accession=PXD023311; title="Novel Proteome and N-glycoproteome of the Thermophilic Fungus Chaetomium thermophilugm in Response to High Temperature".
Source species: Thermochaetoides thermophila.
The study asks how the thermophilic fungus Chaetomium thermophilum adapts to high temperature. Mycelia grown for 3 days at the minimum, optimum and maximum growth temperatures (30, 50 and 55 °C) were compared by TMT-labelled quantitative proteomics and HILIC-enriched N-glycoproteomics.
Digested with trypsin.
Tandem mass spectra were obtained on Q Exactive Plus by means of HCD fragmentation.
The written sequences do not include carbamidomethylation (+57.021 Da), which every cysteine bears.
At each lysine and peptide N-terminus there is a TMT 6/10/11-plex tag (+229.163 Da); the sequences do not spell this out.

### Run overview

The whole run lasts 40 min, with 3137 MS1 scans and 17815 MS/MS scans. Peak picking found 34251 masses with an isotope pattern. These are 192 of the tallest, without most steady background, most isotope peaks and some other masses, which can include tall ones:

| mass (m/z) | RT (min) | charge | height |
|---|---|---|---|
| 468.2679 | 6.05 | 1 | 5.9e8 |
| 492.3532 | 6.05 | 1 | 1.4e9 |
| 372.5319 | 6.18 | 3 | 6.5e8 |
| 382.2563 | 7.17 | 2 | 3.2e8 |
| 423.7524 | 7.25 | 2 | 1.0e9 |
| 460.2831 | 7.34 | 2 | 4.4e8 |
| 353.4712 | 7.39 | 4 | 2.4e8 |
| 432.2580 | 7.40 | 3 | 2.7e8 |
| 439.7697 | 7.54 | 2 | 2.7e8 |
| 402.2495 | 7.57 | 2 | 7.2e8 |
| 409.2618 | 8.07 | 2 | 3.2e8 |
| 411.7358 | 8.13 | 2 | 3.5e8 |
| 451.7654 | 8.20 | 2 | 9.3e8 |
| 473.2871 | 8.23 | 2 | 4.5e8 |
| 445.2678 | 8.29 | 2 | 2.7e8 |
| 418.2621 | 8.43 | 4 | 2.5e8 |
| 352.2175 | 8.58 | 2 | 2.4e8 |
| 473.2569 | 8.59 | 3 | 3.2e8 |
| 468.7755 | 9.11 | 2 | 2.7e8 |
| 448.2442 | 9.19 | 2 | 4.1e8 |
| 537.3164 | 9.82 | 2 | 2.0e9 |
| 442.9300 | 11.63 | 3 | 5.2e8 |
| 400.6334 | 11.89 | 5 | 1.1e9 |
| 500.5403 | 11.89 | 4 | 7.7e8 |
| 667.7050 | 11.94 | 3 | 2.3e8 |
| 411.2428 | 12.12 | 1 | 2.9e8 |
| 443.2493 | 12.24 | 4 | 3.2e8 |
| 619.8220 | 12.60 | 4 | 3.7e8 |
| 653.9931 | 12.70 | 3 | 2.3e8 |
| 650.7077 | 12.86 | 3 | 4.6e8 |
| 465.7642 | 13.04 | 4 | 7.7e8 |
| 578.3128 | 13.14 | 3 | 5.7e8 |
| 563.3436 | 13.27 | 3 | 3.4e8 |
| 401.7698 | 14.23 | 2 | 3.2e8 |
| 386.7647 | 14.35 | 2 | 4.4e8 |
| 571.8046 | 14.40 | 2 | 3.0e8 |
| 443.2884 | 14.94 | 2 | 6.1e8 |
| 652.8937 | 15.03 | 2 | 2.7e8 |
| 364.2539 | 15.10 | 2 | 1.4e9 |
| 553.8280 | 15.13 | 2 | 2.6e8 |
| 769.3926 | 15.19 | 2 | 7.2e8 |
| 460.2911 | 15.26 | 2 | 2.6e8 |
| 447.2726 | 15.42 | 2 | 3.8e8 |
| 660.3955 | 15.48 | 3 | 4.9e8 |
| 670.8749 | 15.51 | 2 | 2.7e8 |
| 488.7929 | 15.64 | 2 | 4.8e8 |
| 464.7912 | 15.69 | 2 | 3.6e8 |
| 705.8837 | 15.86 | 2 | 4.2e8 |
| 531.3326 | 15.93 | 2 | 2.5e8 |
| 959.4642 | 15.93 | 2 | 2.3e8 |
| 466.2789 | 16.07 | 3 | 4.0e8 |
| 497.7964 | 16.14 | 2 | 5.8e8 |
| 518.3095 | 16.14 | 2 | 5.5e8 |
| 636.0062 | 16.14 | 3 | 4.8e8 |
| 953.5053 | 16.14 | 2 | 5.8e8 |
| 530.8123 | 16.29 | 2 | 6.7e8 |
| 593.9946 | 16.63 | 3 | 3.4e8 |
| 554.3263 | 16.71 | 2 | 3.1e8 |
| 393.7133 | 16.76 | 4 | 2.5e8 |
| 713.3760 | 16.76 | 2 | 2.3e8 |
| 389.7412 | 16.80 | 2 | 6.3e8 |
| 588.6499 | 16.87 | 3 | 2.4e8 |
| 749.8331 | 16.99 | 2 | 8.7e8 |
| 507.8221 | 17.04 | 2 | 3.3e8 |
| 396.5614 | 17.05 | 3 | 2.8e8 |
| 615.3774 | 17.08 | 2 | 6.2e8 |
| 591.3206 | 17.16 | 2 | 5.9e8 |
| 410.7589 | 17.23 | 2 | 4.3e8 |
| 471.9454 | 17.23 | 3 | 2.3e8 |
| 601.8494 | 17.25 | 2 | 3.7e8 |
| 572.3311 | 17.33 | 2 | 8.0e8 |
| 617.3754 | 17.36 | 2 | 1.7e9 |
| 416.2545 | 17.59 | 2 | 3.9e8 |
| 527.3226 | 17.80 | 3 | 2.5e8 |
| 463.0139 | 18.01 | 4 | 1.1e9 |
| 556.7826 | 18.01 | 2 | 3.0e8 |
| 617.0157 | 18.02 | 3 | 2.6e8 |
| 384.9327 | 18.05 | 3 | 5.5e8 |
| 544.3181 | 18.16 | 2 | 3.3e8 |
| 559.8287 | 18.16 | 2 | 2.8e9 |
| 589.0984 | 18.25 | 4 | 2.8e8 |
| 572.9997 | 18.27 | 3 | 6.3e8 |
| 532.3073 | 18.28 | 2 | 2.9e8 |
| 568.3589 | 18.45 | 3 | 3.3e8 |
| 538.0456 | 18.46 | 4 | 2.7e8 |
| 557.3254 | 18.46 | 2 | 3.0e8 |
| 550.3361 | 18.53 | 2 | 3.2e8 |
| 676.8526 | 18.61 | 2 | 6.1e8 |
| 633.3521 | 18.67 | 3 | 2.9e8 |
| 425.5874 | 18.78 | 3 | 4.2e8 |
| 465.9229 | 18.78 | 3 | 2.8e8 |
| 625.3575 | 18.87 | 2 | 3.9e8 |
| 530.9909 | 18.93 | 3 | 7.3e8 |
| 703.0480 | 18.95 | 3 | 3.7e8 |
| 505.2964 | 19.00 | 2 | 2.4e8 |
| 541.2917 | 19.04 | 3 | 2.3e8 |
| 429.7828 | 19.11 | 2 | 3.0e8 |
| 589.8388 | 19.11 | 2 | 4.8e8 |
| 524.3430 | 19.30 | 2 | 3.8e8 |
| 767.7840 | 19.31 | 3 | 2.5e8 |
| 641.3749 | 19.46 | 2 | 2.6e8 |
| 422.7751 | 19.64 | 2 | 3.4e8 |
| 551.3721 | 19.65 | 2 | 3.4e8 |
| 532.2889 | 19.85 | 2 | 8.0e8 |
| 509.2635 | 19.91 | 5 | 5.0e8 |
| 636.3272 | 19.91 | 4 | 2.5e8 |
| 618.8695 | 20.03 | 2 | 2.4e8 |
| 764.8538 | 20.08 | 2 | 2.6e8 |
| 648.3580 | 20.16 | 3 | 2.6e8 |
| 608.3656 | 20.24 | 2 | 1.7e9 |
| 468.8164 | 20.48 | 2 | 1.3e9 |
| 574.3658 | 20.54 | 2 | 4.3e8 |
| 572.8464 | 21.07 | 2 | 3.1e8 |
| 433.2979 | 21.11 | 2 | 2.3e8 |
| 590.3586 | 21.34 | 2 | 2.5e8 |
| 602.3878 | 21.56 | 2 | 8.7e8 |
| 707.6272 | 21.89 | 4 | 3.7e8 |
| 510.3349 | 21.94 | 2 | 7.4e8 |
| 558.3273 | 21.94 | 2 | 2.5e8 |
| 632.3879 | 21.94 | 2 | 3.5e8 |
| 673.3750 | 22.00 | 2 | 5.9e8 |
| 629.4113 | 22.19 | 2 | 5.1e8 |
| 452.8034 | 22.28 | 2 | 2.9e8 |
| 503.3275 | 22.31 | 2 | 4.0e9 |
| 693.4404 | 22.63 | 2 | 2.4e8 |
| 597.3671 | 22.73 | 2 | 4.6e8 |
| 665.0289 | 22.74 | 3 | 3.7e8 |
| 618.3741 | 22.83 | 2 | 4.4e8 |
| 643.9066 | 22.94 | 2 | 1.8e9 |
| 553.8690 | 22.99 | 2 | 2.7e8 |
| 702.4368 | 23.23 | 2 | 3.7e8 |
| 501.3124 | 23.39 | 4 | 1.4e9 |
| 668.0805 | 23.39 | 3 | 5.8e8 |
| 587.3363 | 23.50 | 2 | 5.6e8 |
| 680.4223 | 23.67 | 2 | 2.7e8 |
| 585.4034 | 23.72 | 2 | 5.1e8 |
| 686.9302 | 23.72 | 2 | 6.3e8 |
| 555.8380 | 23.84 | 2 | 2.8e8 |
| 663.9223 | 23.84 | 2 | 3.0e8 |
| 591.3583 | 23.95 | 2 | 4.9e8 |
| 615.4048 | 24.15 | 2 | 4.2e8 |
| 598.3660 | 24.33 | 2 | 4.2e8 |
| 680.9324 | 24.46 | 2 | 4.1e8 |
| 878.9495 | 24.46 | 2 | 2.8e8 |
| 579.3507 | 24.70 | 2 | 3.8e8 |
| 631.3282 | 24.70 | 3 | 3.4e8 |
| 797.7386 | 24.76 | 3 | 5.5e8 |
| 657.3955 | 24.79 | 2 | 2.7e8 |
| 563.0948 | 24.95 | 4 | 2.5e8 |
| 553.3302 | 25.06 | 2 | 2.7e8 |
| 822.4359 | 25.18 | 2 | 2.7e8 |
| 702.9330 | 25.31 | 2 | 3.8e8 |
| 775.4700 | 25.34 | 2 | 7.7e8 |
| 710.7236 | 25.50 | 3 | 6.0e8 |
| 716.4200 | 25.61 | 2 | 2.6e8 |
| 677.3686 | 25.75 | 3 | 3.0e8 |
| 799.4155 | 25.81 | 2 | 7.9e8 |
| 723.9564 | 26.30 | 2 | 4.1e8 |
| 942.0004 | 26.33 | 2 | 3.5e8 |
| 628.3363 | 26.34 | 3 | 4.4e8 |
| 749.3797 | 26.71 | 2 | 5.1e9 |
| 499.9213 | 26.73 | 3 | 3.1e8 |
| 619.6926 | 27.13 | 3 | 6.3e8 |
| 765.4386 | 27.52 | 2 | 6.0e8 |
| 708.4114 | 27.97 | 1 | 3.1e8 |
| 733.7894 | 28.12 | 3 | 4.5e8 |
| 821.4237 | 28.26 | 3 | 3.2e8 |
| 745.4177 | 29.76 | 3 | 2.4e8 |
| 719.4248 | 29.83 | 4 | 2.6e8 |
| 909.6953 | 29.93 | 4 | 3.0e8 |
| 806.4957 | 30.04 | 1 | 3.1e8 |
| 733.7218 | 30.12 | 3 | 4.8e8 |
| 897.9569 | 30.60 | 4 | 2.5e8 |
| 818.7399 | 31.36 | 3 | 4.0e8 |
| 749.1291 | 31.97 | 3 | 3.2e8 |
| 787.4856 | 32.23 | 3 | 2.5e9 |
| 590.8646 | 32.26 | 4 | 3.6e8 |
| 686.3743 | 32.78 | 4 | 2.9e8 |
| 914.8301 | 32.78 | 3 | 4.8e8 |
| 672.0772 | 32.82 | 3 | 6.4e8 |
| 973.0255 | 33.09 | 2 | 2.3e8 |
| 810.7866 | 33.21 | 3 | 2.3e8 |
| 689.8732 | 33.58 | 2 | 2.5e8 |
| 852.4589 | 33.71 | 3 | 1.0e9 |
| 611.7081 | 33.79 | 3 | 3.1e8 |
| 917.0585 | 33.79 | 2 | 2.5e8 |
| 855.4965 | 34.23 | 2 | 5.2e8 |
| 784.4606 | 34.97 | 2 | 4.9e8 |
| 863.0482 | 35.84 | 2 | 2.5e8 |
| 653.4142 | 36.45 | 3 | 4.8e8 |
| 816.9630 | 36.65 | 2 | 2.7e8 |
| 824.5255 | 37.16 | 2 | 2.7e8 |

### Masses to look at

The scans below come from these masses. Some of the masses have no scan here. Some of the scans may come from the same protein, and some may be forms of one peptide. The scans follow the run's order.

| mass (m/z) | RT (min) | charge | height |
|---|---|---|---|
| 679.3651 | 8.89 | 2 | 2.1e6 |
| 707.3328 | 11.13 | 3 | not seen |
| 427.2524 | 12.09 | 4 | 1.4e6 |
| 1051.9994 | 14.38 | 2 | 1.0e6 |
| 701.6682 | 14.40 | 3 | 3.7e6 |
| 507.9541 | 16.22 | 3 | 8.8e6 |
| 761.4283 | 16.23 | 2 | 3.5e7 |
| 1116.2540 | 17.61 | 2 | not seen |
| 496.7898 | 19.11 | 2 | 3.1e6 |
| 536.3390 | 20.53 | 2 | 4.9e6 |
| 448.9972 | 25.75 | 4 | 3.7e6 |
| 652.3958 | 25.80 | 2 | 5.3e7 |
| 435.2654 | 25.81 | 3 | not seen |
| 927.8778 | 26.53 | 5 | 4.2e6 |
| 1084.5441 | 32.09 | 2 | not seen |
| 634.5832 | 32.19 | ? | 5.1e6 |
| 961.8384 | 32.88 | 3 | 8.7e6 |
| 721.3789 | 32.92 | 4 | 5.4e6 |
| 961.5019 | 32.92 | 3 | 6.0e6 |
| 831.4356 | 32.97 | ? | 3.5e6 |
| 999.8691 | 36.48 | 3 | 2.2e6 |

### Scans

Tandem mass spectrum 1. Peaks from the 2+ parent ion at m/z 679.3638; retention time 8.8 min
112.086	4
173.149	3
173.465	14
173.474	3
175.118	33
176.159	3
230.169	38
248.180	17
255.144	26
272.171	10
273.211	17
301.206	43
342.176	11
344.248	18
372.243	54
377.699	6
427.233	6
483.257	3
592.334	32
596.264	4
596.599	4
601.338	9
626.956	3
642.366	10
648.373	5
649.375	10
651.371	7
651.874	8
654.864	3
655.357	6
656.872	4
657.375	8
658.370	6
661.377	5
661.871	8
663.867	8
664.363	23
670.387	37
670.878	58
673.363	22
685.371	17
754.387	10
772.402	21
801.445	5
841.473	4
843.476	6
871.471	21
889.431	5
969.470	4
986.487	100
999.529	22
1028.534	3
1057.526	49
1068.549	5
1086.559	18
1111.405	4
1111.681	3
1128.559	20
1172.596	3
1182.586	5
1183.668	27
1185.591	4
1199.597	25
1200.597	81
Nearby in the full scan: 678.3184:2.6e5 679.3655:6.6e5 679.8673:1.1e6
Plausible peptides:
1. AAPSESVQSPR [secure, 99%]
Protein: F-box domain-containing protein (CTHT_0046600, G0S9P2, Chaetomium thermophilum)
What each peak is: 175.12 y1; 272.17 y2; 673.36 y6; 889.43 y8; 986.49 y9; 1057.53 y10; 301.21 b1; 372.24 b2; 685.37 b5; 772.40 b6; 871.47 b7; 999.53 b8; 1086.56 b9; 255.14 y2-NH3; 342.18 y3-NH3; 655.36 y6-H2O; 969.47 y9-NH3; 754.39 b6-H2O; 1068.55 b9-H2O; 273.21 a1; 344.25 a2; 657.38 a5; 843.48 a7; 112.09 immonium R-NH3; 230.17 cleaved tag

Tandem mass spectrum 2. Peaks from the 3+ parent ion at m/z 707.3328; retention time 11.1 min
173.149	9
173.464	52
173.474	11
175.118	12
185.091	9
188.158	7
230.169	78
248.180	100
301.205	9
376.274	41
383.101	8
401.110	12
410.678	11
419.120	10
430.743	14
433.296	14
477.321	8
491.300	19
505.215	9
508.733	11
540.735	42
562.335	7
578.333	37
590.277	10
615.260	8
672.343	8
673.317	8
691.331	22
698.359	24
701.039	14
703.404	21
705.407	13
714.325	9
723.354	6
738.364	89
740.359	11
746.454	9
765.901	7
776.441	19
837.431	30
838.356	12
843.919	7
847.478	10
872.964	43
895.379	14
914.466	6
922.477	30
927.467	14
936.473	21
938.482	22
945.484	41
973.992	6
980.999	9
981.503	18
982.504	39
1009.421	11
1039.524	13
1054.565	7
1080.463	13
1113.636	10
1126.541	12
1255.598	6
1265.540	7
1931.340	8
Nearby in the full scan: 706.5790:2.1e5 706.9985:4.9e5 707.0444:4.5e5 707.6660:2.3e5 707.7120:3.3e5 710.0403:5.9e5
Plausible peptides:
1. ACETM(+15.99)GNATTVCSDK isolated at M+1 [secure, 99%]
Protein: Calcium-transporting ATPase (CTHT_0049840, G0SBD2, Chaetomium thermophilum)
What each peak is: 376.27 y1; 491.30 y2; 578.33 y3; 738.36 y4; 837.43 y5; 938.48 y6; 1039.52 y7; 301.21 b1; 590.28 b3; 691.33 b4; 838.36 b5; 895.38 b6; 1009.42 b7; 1080.46 b8; 673.32 b4-H2O; 1265.54 b10-NH3; 230.17 cleaved tag

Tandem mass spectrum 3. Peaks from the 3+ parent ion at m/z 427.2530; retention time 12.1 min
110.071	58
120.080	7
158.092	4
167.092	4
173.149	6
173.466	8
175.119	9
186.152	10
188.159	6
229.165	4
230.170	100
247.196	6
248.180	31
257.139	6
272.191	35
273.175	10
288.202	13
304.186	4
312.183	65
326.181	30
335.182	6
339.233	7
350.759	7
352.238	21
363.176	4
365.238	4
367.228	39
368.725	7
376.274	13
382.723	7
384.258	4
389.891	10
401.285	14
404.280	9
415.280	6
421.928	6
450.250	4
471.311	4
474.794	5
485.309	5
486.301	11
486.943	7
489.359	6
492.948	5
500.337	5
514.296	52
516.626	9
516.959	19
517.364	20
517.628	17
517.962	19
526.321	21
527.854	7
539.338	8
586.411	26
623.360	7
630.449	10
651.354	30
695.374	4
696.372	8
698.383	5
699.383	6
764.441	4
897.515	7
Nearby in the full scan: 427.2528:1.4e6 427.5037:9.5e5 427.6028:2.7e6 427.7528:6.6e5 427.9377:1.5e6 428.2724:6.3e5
Plausible peptides: no reliable match

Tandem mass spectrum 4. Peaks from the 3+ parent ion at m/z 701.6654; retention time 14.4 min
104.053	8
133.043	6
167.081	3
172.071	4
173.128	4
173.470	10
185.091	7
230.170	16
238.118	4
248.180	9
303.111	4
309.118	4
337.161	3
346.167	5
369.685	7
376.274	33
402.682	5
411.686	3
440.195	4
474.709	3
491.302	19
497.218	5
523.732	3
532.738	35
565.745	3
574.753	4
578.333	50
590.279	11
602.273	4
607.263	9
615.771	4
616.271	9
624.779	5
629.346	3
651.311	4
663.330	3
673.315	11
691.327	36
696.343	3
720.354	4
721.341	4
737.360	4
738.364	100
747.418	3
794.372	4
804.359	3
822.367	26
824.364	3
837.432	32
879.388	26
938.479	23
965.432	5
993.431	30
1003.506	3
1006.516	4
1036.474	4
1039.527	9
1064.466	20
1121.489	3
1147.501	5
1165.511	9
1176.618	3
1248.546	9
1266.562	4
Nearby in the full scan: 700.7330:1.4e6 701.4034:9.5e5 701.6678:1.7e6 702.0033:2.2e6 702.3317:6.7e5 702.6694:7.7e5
Plausible peptides:
1. ACETMGNATTVCSDK [secure, 99%]
Protein: Calcium-transporting ATPase (CTHT_0049840, G0SBD2, Chaetomium thermophilum)
What each peak is: 376.27 y1; 491.30 y2; 578.33 y3; 738.36 y4; 369.69 y4++; 837.43 y5; 938.48 y6; 1039.53 y7; 590.28 b3; 691.33 b4; 822.37 b5; 879.39 b6; 993.43 b7; 1064.47 b8; 1165.51 b9; 1266.56 b10; 720.35 y4-H2O; 721.34 y4-NH3; 673.32 b4-H2O; 804.36 b5-H2O; 1147.50 b9-H2O; 1248.55 b10-H2O; 663.33 a4; 794.37 a5; 965.43 a7; 1036.47 a8; 172.07 internal GN; 303.11 internal MGN; 104.05 immonium M; 133.04 immonium C(cam); 230.17 cleaved tag

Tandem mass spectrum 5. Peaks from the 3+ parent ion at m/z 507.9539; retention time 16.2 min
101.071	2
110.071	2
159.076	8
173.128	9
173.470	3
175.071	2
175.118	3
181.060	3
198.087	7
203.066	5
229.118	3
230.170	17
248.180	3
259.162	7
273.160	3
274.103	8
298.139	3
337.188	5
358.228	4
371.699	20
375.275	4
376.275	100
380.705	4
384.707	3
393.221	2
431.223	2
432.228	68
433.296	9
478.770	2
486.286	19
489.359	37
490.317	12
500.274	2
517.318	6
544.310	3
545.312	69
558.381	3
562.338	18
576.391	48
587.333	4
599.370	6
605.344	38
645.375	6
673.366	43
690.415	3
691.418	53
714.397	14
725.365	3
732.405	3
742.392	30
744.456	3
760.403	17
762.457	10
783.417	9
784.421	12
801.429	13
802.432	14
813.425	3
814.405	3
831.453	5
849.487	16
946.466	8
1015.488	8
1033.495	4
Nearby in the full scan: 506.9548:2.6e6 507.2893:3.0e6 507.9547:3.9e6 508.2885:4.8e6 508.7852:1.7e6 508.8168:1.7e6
Plausible peptides:
1. SDIQSADSLK [secure, 99%]
Protein: Ca3427-like PBP 2 domain-containing protein (CTHT_0050400, G0SD13, Chaetomium thermophilum)
What each peak is: 376.28 y1; 489.36 y2; 576.39 y3; 691.42 y4; 762.46 y5; 849.49 y6; 432.23 b2; 545.31 b3; 673.37 b4; 760.40 b5; 946.47 b7; 1033.50 b8; 558.38 y3-H2O; 742.39 b5-H2O; 813.43 b6-H2O; 814.41 b6-NH3; 1015.49 b8-H2O; 517.32 a3; 645.38 a4; 732.41 a5; 159.08 internal SA; 175.07 internal DS-CO; 203.07 internal DS; 229.12 internal DI; 274.10 internal SAD; 101.07 immonium Q; 230.17 cleaved tag

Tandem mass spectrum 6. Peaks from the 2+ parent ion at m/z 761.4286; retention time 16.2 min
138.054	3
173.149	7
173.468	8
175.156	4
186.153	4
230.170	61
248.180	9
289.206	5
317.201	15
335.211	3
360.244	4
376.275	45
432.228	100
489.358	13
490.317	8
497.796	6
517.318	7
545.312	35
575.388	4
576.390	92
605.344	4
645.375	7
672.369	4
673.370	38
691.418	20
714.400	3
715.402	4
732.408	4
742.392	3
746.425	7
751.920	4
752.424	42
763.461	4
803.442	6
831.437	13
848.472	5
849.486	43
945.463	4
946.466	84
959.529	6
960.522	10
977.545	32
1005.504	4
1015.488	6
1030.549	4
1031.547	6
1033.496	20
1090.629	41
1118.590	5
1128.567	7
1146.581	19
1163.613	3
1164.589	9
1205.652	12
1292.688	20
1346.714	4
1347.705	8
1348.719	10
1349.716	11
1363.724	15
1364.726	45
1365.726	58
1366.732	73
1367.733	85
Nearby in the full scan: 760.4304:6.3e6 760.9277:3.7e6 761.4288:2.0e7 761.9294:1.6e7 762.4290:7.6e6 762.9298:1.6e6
Same neutral mass as scan 5, in a different charge state and at about the same time. The peaks in common include that scan's b4, b7, b8, y1, y2, y3, y4 and y6.
Plausible peptides:
1. SDIQSADSLK [secure, 99%]
Protein: Ca3427-like PBP 2 domain-containing protein (CTHT_0050400, G0SD13, Chaetomium thermophilum)
What each peak is: 376.28 y1; 489.36 y2; 576.39 y3; 691.42 y4; 849.49 y6; 977.55 y7; 1090.63 y8; 1205.65 y9; 317.20 b1; 432.23 b2; 545.31 b3; 673.37 b4; 831.44 b6; 946.47 b7; 1033.50 b8; 1146.58 b9; 959.53 y7-H2O; 960.52 y7-NH3; 742.39 b5-H2O; 1015.49 b8-H2O; 1128.57 b9-H2O; 289.21 a1; 517.32 a3; 645.38 a4; 803.44 a6; 1005.50 a8; 1118.59 a9; 752.42 parent-H2O++; 230.17 cleaved tag

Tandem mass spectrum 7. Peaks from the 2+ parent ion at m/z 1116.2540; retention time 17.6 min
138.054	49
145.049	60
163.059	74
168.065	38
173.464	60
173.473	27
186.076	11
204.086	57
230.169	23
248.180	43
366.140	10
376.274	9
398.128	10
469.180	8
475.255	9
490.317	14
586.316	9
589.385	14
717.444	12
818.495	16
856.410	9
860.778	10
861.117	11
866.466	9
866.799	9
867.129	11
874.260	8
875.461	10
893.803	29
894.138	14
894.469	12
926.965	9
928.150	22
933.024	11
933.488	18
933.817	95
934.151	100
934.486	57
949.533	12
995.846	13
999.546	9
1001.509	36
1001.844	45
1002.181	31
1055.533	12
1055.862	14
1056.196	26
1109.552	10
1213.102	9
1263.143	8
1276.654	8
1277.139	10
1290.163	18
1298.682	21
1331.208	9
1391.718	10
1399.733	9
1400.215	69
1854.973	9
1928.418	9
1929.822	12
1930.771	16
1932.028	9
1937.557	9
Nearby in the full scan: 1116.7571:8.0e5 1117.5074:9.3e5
Plausible peptides: no peptide assigned

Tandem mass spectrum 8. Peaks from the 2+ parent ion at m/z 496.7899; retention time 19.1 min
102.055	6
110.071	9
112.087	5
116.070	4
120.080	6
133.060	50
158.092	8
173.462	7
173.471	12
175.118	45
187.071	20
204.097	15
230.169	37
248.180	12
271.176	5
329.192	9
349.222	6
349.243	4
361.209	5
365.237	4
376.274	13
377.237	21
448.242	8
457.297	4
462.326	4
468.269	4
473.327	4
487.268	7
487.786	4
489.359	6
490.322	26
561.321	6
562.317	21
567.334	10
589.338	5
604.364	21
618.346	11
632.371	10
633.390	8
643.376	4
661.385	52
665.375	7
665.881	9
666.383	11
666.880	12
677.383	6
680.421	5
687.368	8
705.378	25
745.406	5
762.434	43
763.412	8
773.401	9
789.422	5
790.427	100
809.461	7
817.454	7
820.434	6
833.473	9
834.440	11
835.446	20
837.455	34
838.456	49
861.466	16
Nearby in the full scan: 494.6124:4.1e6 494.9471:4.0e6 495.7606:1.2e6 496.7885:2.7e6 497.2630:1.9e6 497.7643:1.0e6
Plausible peptides:
1. MSIGSLR [probable, 85%]
2. none of these [outside chance, 15%]
Protein: DUF803 domain membrane protein (CTHT_0026350, G0S6I6, Chaetomium thermophilum)
What each peak is: 175.12 y1; 632.37 y6; 361.21 b1; 448.24 b2; 561.32 b3; 618.35 b4; 705.38 b5; 158.09 y1-NH3; 271.18 y2-NH3; 687.37 b5-H2O; 677.38 a5; 487.79 parent-H2O++; 112.09 immonium R-NH3; 230.17 cleaved tag

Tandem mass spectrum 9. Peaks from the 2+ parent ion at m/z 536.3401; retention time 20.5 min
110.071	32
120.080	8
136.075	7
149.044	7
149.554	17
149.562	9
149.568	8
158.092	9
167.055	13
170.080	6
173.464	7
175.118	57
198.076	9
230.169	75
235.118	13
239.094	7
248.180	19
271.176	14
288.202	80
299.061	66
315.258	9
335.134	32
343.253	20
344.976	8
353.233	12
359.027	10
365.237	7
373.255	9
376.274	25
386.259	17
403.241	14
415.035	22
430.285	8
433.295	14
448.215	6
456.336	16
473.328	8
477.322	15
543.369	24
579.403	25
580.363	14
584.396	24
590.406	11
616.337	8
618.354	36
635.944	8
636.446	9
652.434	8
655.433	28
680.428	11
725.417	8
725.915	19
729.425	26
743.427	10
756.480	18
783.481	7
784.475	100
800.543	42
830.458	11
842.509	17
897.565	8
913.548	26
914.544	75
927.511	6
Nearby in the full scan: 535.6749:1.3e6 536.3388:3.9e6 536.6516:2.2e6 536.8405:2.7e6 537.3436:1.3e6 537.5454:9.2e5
Plausible peptides:
1. LLQAEIR [secure, 99%]
Protein: Xylanolytic transcriptional activator regulatory domain-containing protein (CTHT_0031030, G0S480, Chaetomium thermophilum)
What each peak is: 175.12 y1; 288.20 y2; 616.34 y5; 729.43 y6; 343.25 b1; 456.34 b2; 584.40 b3; 655.43 b4; 784.48 b5; 897.57 b6; 158.09 y1-NH3; 271.18 y2-NH3; 315.26 a1; 756.48 a5; 230.17 cleaved tag

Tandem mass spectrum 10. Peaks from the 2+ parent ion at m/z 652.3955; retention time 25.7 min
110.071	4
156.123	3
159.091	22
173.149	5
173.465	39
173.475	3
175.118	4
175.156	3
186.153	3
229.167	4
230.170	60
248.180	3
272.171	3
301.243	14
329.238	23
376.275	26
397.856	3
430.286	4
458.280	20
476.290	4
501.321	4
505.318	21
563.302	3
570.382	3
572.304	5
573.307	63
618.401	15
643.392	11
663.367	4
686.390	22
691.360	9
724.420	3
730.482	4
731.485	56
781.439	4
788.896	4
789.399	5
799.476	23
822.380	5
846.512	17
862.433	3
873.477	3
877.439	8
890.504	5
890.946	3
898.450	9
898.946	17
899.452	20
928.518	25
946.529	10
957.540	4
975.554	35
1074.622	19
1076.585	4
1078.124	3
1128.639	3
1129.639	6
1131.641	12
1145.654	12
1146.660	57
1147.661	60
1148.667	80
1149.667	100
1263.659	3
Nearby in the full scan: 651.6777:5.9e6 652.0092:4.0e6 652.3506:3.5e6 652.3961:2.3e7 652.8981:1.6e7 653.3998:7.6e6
Plausible peptides:
1. VEDLLEK [secure, 99%]
Protein: Ca3427-like PBP 2 domain-containing protein (CTHT_0050400, G0SD13, Chaetomium thermophilum)
What each peak is: 376.28 y1; 505.32 y2; 618.40 y3; 731.49 y4; 846.51 y5; 975.55 y6; 329.24 b1; 458.28 b2; 573.31 b3; 686.39 b4; 799.48 b5; 928.52 b6; 957.54 y6-H2O; 301.24 a1; 430.29 a2; 643.39 parent-H2O++; 230.17 cleaved tag
Looks chimeric with: FGEGAWWCTKPR/3 at m/z 651.68, with 175.12 y1; 272.17 y2; 563.30 b3; 691.36 b5; 877.44 b6; 890.50 y5; 1076.59 y6

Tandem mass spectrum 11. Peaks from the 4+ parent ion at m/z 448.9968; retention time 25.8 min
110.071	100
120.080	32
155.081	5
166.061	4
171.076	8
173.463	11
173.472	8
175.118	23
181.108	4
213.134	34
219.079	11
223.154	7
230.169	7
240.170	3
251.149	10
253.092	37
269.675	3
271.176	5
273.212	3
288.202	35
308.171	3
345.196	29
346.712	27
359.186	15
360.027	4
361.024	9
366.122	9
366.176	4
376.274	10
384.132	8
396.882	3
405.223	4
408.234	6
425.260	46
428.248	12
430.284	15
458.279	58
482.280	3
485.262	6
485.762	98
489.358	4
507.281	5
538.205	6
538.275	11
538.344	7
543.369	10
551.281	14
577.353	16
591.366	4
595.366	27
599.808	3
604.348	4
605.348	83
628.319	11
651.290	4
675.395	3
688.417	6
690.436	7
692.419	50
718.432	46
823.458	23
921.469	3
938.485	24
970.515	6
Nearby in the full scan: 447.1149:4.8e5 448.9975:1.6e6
Plausible peptides: unassigned

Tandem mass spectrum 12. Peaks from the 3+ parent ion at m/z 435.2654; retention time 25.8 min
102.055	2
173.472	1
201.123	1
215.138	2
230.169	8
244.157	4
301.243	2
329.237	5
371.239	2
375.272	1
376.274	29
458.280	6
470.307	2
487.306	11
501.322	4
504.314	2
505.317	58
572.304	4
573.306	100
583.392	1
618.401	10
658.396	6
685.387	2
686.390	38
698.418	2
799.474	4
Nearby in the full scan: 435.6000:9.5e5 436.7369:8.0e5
Same neutral mass as scan 10, at another charge and at about the same time. The peaks in common include scan 10's b1, b2, b3, b4, b5, y1, y2 and y3.
Plausible peptides:
1. VEDLLEK [secure, 99%]
Protein: Ca3427-like PBP 2 domain-containing protein (CTHT_0050400, G0SD13, Chaetomium thermophilum)
What each peak is: 376.27 y1; 505.32 y2; 618.40 y3; 329.24 b1; 458.28 b2; 573.31 b3; 686.39 b4; 799.47 b5; 487.31 y2-H2O; 244.16 y2-H2O++; 301.24 a1; 658.40 a4; 102.06 immonium E; 230.17 cleaved tag

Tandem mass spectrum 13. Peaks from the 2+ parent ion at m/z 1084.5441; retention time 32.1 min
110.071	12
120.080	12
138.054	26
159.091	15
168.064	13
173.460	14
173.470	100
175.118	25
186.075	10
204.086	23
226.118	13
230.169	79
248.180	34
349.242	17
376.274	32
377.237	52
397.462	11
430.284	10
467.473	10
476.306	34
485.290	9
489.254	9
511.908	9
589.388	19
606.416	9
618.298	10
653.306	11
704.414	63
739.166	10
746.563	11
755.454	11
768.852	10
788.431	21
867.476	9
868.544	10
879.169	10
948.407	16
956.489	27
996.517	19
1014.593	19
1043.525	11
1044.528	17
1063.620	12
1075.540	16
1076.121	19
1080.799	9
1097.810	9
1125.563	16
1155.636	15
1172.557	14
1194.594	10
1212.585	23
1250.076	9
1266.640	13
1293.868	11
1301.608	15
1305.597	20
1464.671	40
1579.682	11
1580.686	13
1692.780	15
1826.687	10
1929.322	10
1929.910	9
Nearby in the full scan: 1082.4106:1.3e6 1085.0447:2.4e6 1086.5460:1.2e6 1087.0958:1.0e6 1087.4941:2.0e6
Plausible peptides:
1. FVLDYEESPQLEQWR [secure, 99%]
Protein: Rab proteins geranylgeranyltransferase (CTHT_0014290, G0S1P0, Chaetomium thermophilum)
What each peak is: 175.12 y1; 489.25 y3; 618.30 y4; 956.49 y7; 1043.53 y8; 1172.56 y9; 1301.61 y10; 1464.67 y11; 1579.68 y12; 1692.78 y13; 377.24 b1; 476.31 b2; 589.39 b3; 704.41 b4; 867.48 b5; 996.52 b6; 1125.56 b7; 1212.59 b8; 1194.59 b8-H2O; 349.24 a1; 1075.54 parent-H2O++; 226.12 internal PQ; 120.08 immonium F; 159.09 immonium W; 230.17 cleaved tag; 1580.69 y12 isotope

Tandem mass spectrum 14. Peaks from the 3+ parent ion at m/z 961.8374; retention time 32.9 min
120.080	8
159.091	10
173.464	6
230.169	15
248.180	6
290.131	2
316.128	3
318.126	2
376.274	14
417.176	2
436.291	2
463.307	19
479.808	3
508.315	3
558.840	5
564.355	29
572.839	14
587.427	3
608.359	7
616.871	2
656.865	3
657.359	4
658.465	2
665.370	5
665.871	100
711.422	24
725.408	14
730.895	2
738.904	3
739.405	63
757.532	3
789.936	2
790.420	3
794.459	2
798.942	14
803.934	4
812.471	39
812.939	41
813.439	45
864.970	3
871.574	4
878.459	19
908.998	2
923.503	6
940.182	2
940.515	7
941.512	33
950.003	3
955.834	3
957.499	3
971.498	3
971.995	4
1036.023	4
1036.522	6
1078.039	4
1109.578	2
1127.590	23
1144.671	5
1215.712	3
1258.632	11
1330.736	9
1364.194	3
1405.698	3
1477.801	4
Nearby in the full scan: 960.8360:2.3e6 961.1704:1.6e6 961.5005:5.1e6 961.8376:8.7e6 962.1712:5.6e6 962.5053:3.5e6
Plausible peptides:
1. KAVNSGEADFFMWETFTSK isolated at M+1 [secure, 99%]
Protein: Ca3427-like PBP 2 domain-containing protein (CTHT_0050400, G0SD13, Chaetomium thermophilum)
What each peak is: 376.27 y1; 463.31 y2; 564.36 y3; 711.42 y4; 812.47 y5; 941.51 y6; 1127.59 y7; 1258.63 y8; 1405.70 y9; 587.43 b1; 658.47 b2; 757.53 b3; 871.57 b4; 436.29 b4++; 479.81 b5++; 508.32 b6++; 1144.67 b7; 572.84 b7++; 1215.71 b8; 608.36 b8++; 1330.74 b9; 665.87 b9++; 1477.80 b10; 739.41 b10++; 812.94 b11++; 878.46 b12++; 971.50 b13++; 1036.02 b14++; 794.46 y5-H2O; 923.50 y6-H2O; 1109.58 y7-H2O; 656.87 b9-H2O++; 657.36 b9-NH3++; 730.90 b10-NH3++; 803.93 b11-H2O++; 1078.04 b15-NH3++; 955.83 parent-NH3+++; 290.13 internal MW-CO; 316.13 internal WE; 318.13 internal MW; 417.18 internal WET; 120.08 immonium F; 159.09 immonium W; 230.17 cleaved tag; 813.44 b11++ isotope; 972.00 b13++ isotope; 1036.52 b14++ isotope

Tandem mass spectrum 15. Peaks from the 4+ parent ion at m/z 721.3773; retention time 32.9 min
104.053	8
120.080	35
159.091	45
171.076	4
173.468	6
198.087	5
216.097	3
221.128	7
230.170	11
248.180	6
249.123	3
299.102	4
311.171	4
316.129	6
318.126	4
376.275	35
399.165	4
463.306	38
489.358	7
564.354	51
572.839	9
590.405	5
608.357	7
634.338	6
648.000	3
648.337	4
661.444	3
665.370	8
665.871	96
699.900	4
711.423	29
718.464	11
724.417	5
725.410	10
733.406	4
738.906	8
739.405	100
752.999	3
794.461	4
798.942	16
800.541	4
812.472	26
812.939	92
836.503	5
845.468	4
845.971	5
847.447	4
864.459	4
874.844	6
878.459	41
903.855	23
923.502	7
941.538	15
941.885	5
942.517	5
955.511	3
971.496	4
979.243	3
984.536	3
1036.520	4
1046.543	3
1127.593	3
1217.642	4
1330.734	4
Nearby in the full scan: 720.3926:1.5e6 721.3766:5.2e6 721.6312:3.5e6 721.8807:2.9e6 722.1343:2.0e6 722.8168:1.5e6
Plausible peptides:
1. KAVNSGEADFFMWETFTSK [secure, 99%]
Protein: Ca3427-like PBP 2 domain-containing protein (CTHT_0050400, G0SD13, Chaetomium thermophilum)
What each peak is: 376.28 y1; 463.31 y2; 564.35 y3; 711.42 y4; 812.47 y5; 1127.59 y7; 572.84 b7++; 608.36 b8++; 1330.73 b9; 665.87 b9++; 739.41 b10++; 812.94 b11++; 878.46 b12++; 971.50 b13++; 794.46 y5-H2O; 923.50 y6-H2O; 221.13 internal TF-CO; 249.12 internal TF; 316.13 internal WE; 318.13 internal MW; 104.05 immonium M; 120.08 immonium F; 159.09 immonium W; 230.17 cleaved tag
Looks chimeric with: ILQEM(+15.99)GELGLLGATIK/3 at m/z 720.76, with 489.36 y2; 590.41 y3; 661.44 y4; 718.46 y5; 1046.54 b7

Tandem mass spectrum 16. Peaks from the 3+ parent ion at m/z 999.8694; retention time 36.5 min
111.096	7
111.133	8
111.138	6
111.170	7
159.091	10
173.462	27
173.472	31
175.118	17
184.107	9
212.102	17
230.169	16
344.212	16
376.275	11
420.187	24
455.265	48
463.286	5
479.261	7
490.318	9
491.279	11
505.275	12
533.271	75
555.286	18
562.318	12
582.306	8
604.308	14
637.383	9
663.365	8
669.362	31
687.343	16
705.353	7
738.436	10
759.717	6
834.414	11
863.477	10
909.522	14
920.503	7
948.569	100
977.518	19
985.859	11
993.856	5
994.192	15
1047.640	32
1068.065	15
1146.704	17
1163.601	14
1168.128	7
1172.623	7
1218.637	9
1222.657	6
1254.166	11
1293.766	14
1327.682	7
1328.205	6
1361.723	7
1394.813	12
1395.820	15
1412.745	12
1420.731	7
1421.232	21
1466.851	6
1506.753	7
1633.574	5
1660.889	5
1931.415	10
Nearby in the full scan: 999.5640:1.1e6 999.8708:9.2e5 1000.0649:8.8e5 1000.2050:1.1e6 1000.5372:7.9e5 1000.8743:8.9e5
Plausible peptides:
1. NFATTVGGWVVLADALEDVRVPGPER [secure, 99%]
Protein: Fumarylacetoacetase (CTHT_0044780, G0S971, Chaetomium thermophilum)
What each peak is: 175.12 y1; 555.29 y5; 909.52 y8; 455.27 y8++; 669.36 y12++; 1068.07 y20++; 1168.13 y22++; 1218.64 y23++; 1254.17 y24++; 1327.68 y25++; 344.21 b1; 491.28 b2; 562.32 b3; 663.37 b4; 863.48 b6; 920.50 b7; 977.52 b8; 1163.60 b9; 1361.72 b11; 1660.89 b14; 1172.62 b20++; 1506.75 y14-NH3; 463.29 a2; 993.86 parent-H2O+++; 994.19 parent-NH3+++; 159.09 immonium W; 230.17 cleaved tag

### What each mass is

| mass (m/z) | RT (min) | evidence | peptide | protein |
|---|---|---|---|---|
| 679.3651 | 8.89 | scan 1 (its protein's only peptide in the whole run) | AAPSESVQSPR | F-box domain-containing protein (G0S9P2) (rests on one peptide) |
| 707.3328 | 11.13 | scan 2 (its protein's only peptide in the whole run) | ACETM(+15.99)GNATTVCSDK isolated at M+1 | Calcium-transporting ATPase (G0SBD2) (rests on one peptide) |
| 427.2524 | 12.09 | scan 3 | unknown | - |
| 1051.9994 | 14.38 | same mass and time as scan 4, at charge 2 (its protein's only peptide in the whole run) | ACETMGNATTVCSDK | Calcium-transporting ATPase (G0SBD2) (rests on one peptide) |
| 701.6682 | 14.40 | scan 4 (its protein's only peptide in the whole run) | ACETMGNATTVCSDK | Calcium-transporting ATPase (G0SBD2) (rests on one peptide) |
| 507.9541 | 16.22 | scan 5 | SDIQSADSLK | Ca3427-like PBP 2 domain-containing protein (G0SD13) |
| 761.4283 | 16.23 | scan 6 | SDIQSADSLK | Ca3427-like PBP 2 domain-containing protein (G0SD13) |
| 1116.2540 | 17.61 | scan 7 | unknown | - |
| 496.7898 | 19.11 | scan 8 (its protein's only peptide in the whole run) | MSIGSLR | DUF803 domain membrane protein (G0S6I6) (rests on one peptide) |
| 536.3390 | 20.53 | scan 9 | LLQAEIR | Xylanolytic transcriptional activator regulatory domain-containing protein (G0S480) |
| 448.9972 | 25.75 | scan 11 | unknown | - |
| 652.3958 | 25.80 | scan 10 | VEDLLEK | Ca3427-like PBP 2 domain-containing protein (G0SD13) |
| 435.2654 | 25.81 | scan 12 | VEDLLEK | Ca3427-like PBP 2 domain-containing protein (G0SD13) |
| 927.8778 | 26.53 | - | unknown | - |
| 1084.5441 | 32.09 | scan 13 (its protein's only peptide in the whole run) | FVLDYEESPQLEQWR | Rab proteins geranylgeranyltransferase (G0S1P0) (rests on one peptide) |
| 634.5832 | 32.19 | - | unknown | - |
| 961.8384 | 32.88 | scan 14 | KAVNSGEADFFMWETFTSK isolated at M+1 | Ca3427-like PBP 2 domain-containing protein (G0SD13) |
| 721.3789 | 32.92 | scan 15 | KAVNSGEADFFMWETFTSK | Ca3427-like PBP 2 domain-containing protein (G0SD13) |
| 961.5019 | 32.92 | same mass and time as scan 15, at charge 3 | KAVNSGEADFFMWETFTSK | Ca3427-like PBP 2 domain-containing protein (G0SD13) |
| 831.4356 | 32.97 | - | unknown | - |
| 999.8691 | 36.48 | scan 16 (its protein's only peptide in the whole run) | NFATTVGGWVVLADALEDVRVPGPER | Fumarylacetoacetase (G0S971) (rests on one peptide) |

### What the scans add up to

- Scans 5, 6, 10, 12, 14 and 15: 3 peptides of Ca3427-like PBP 2 domain-containing protein (CTHT_0050400, G0SD13, Chaetomium thermophilum). These scans cover residues 100-109, 159-177 and 216-222 of its 302 residues.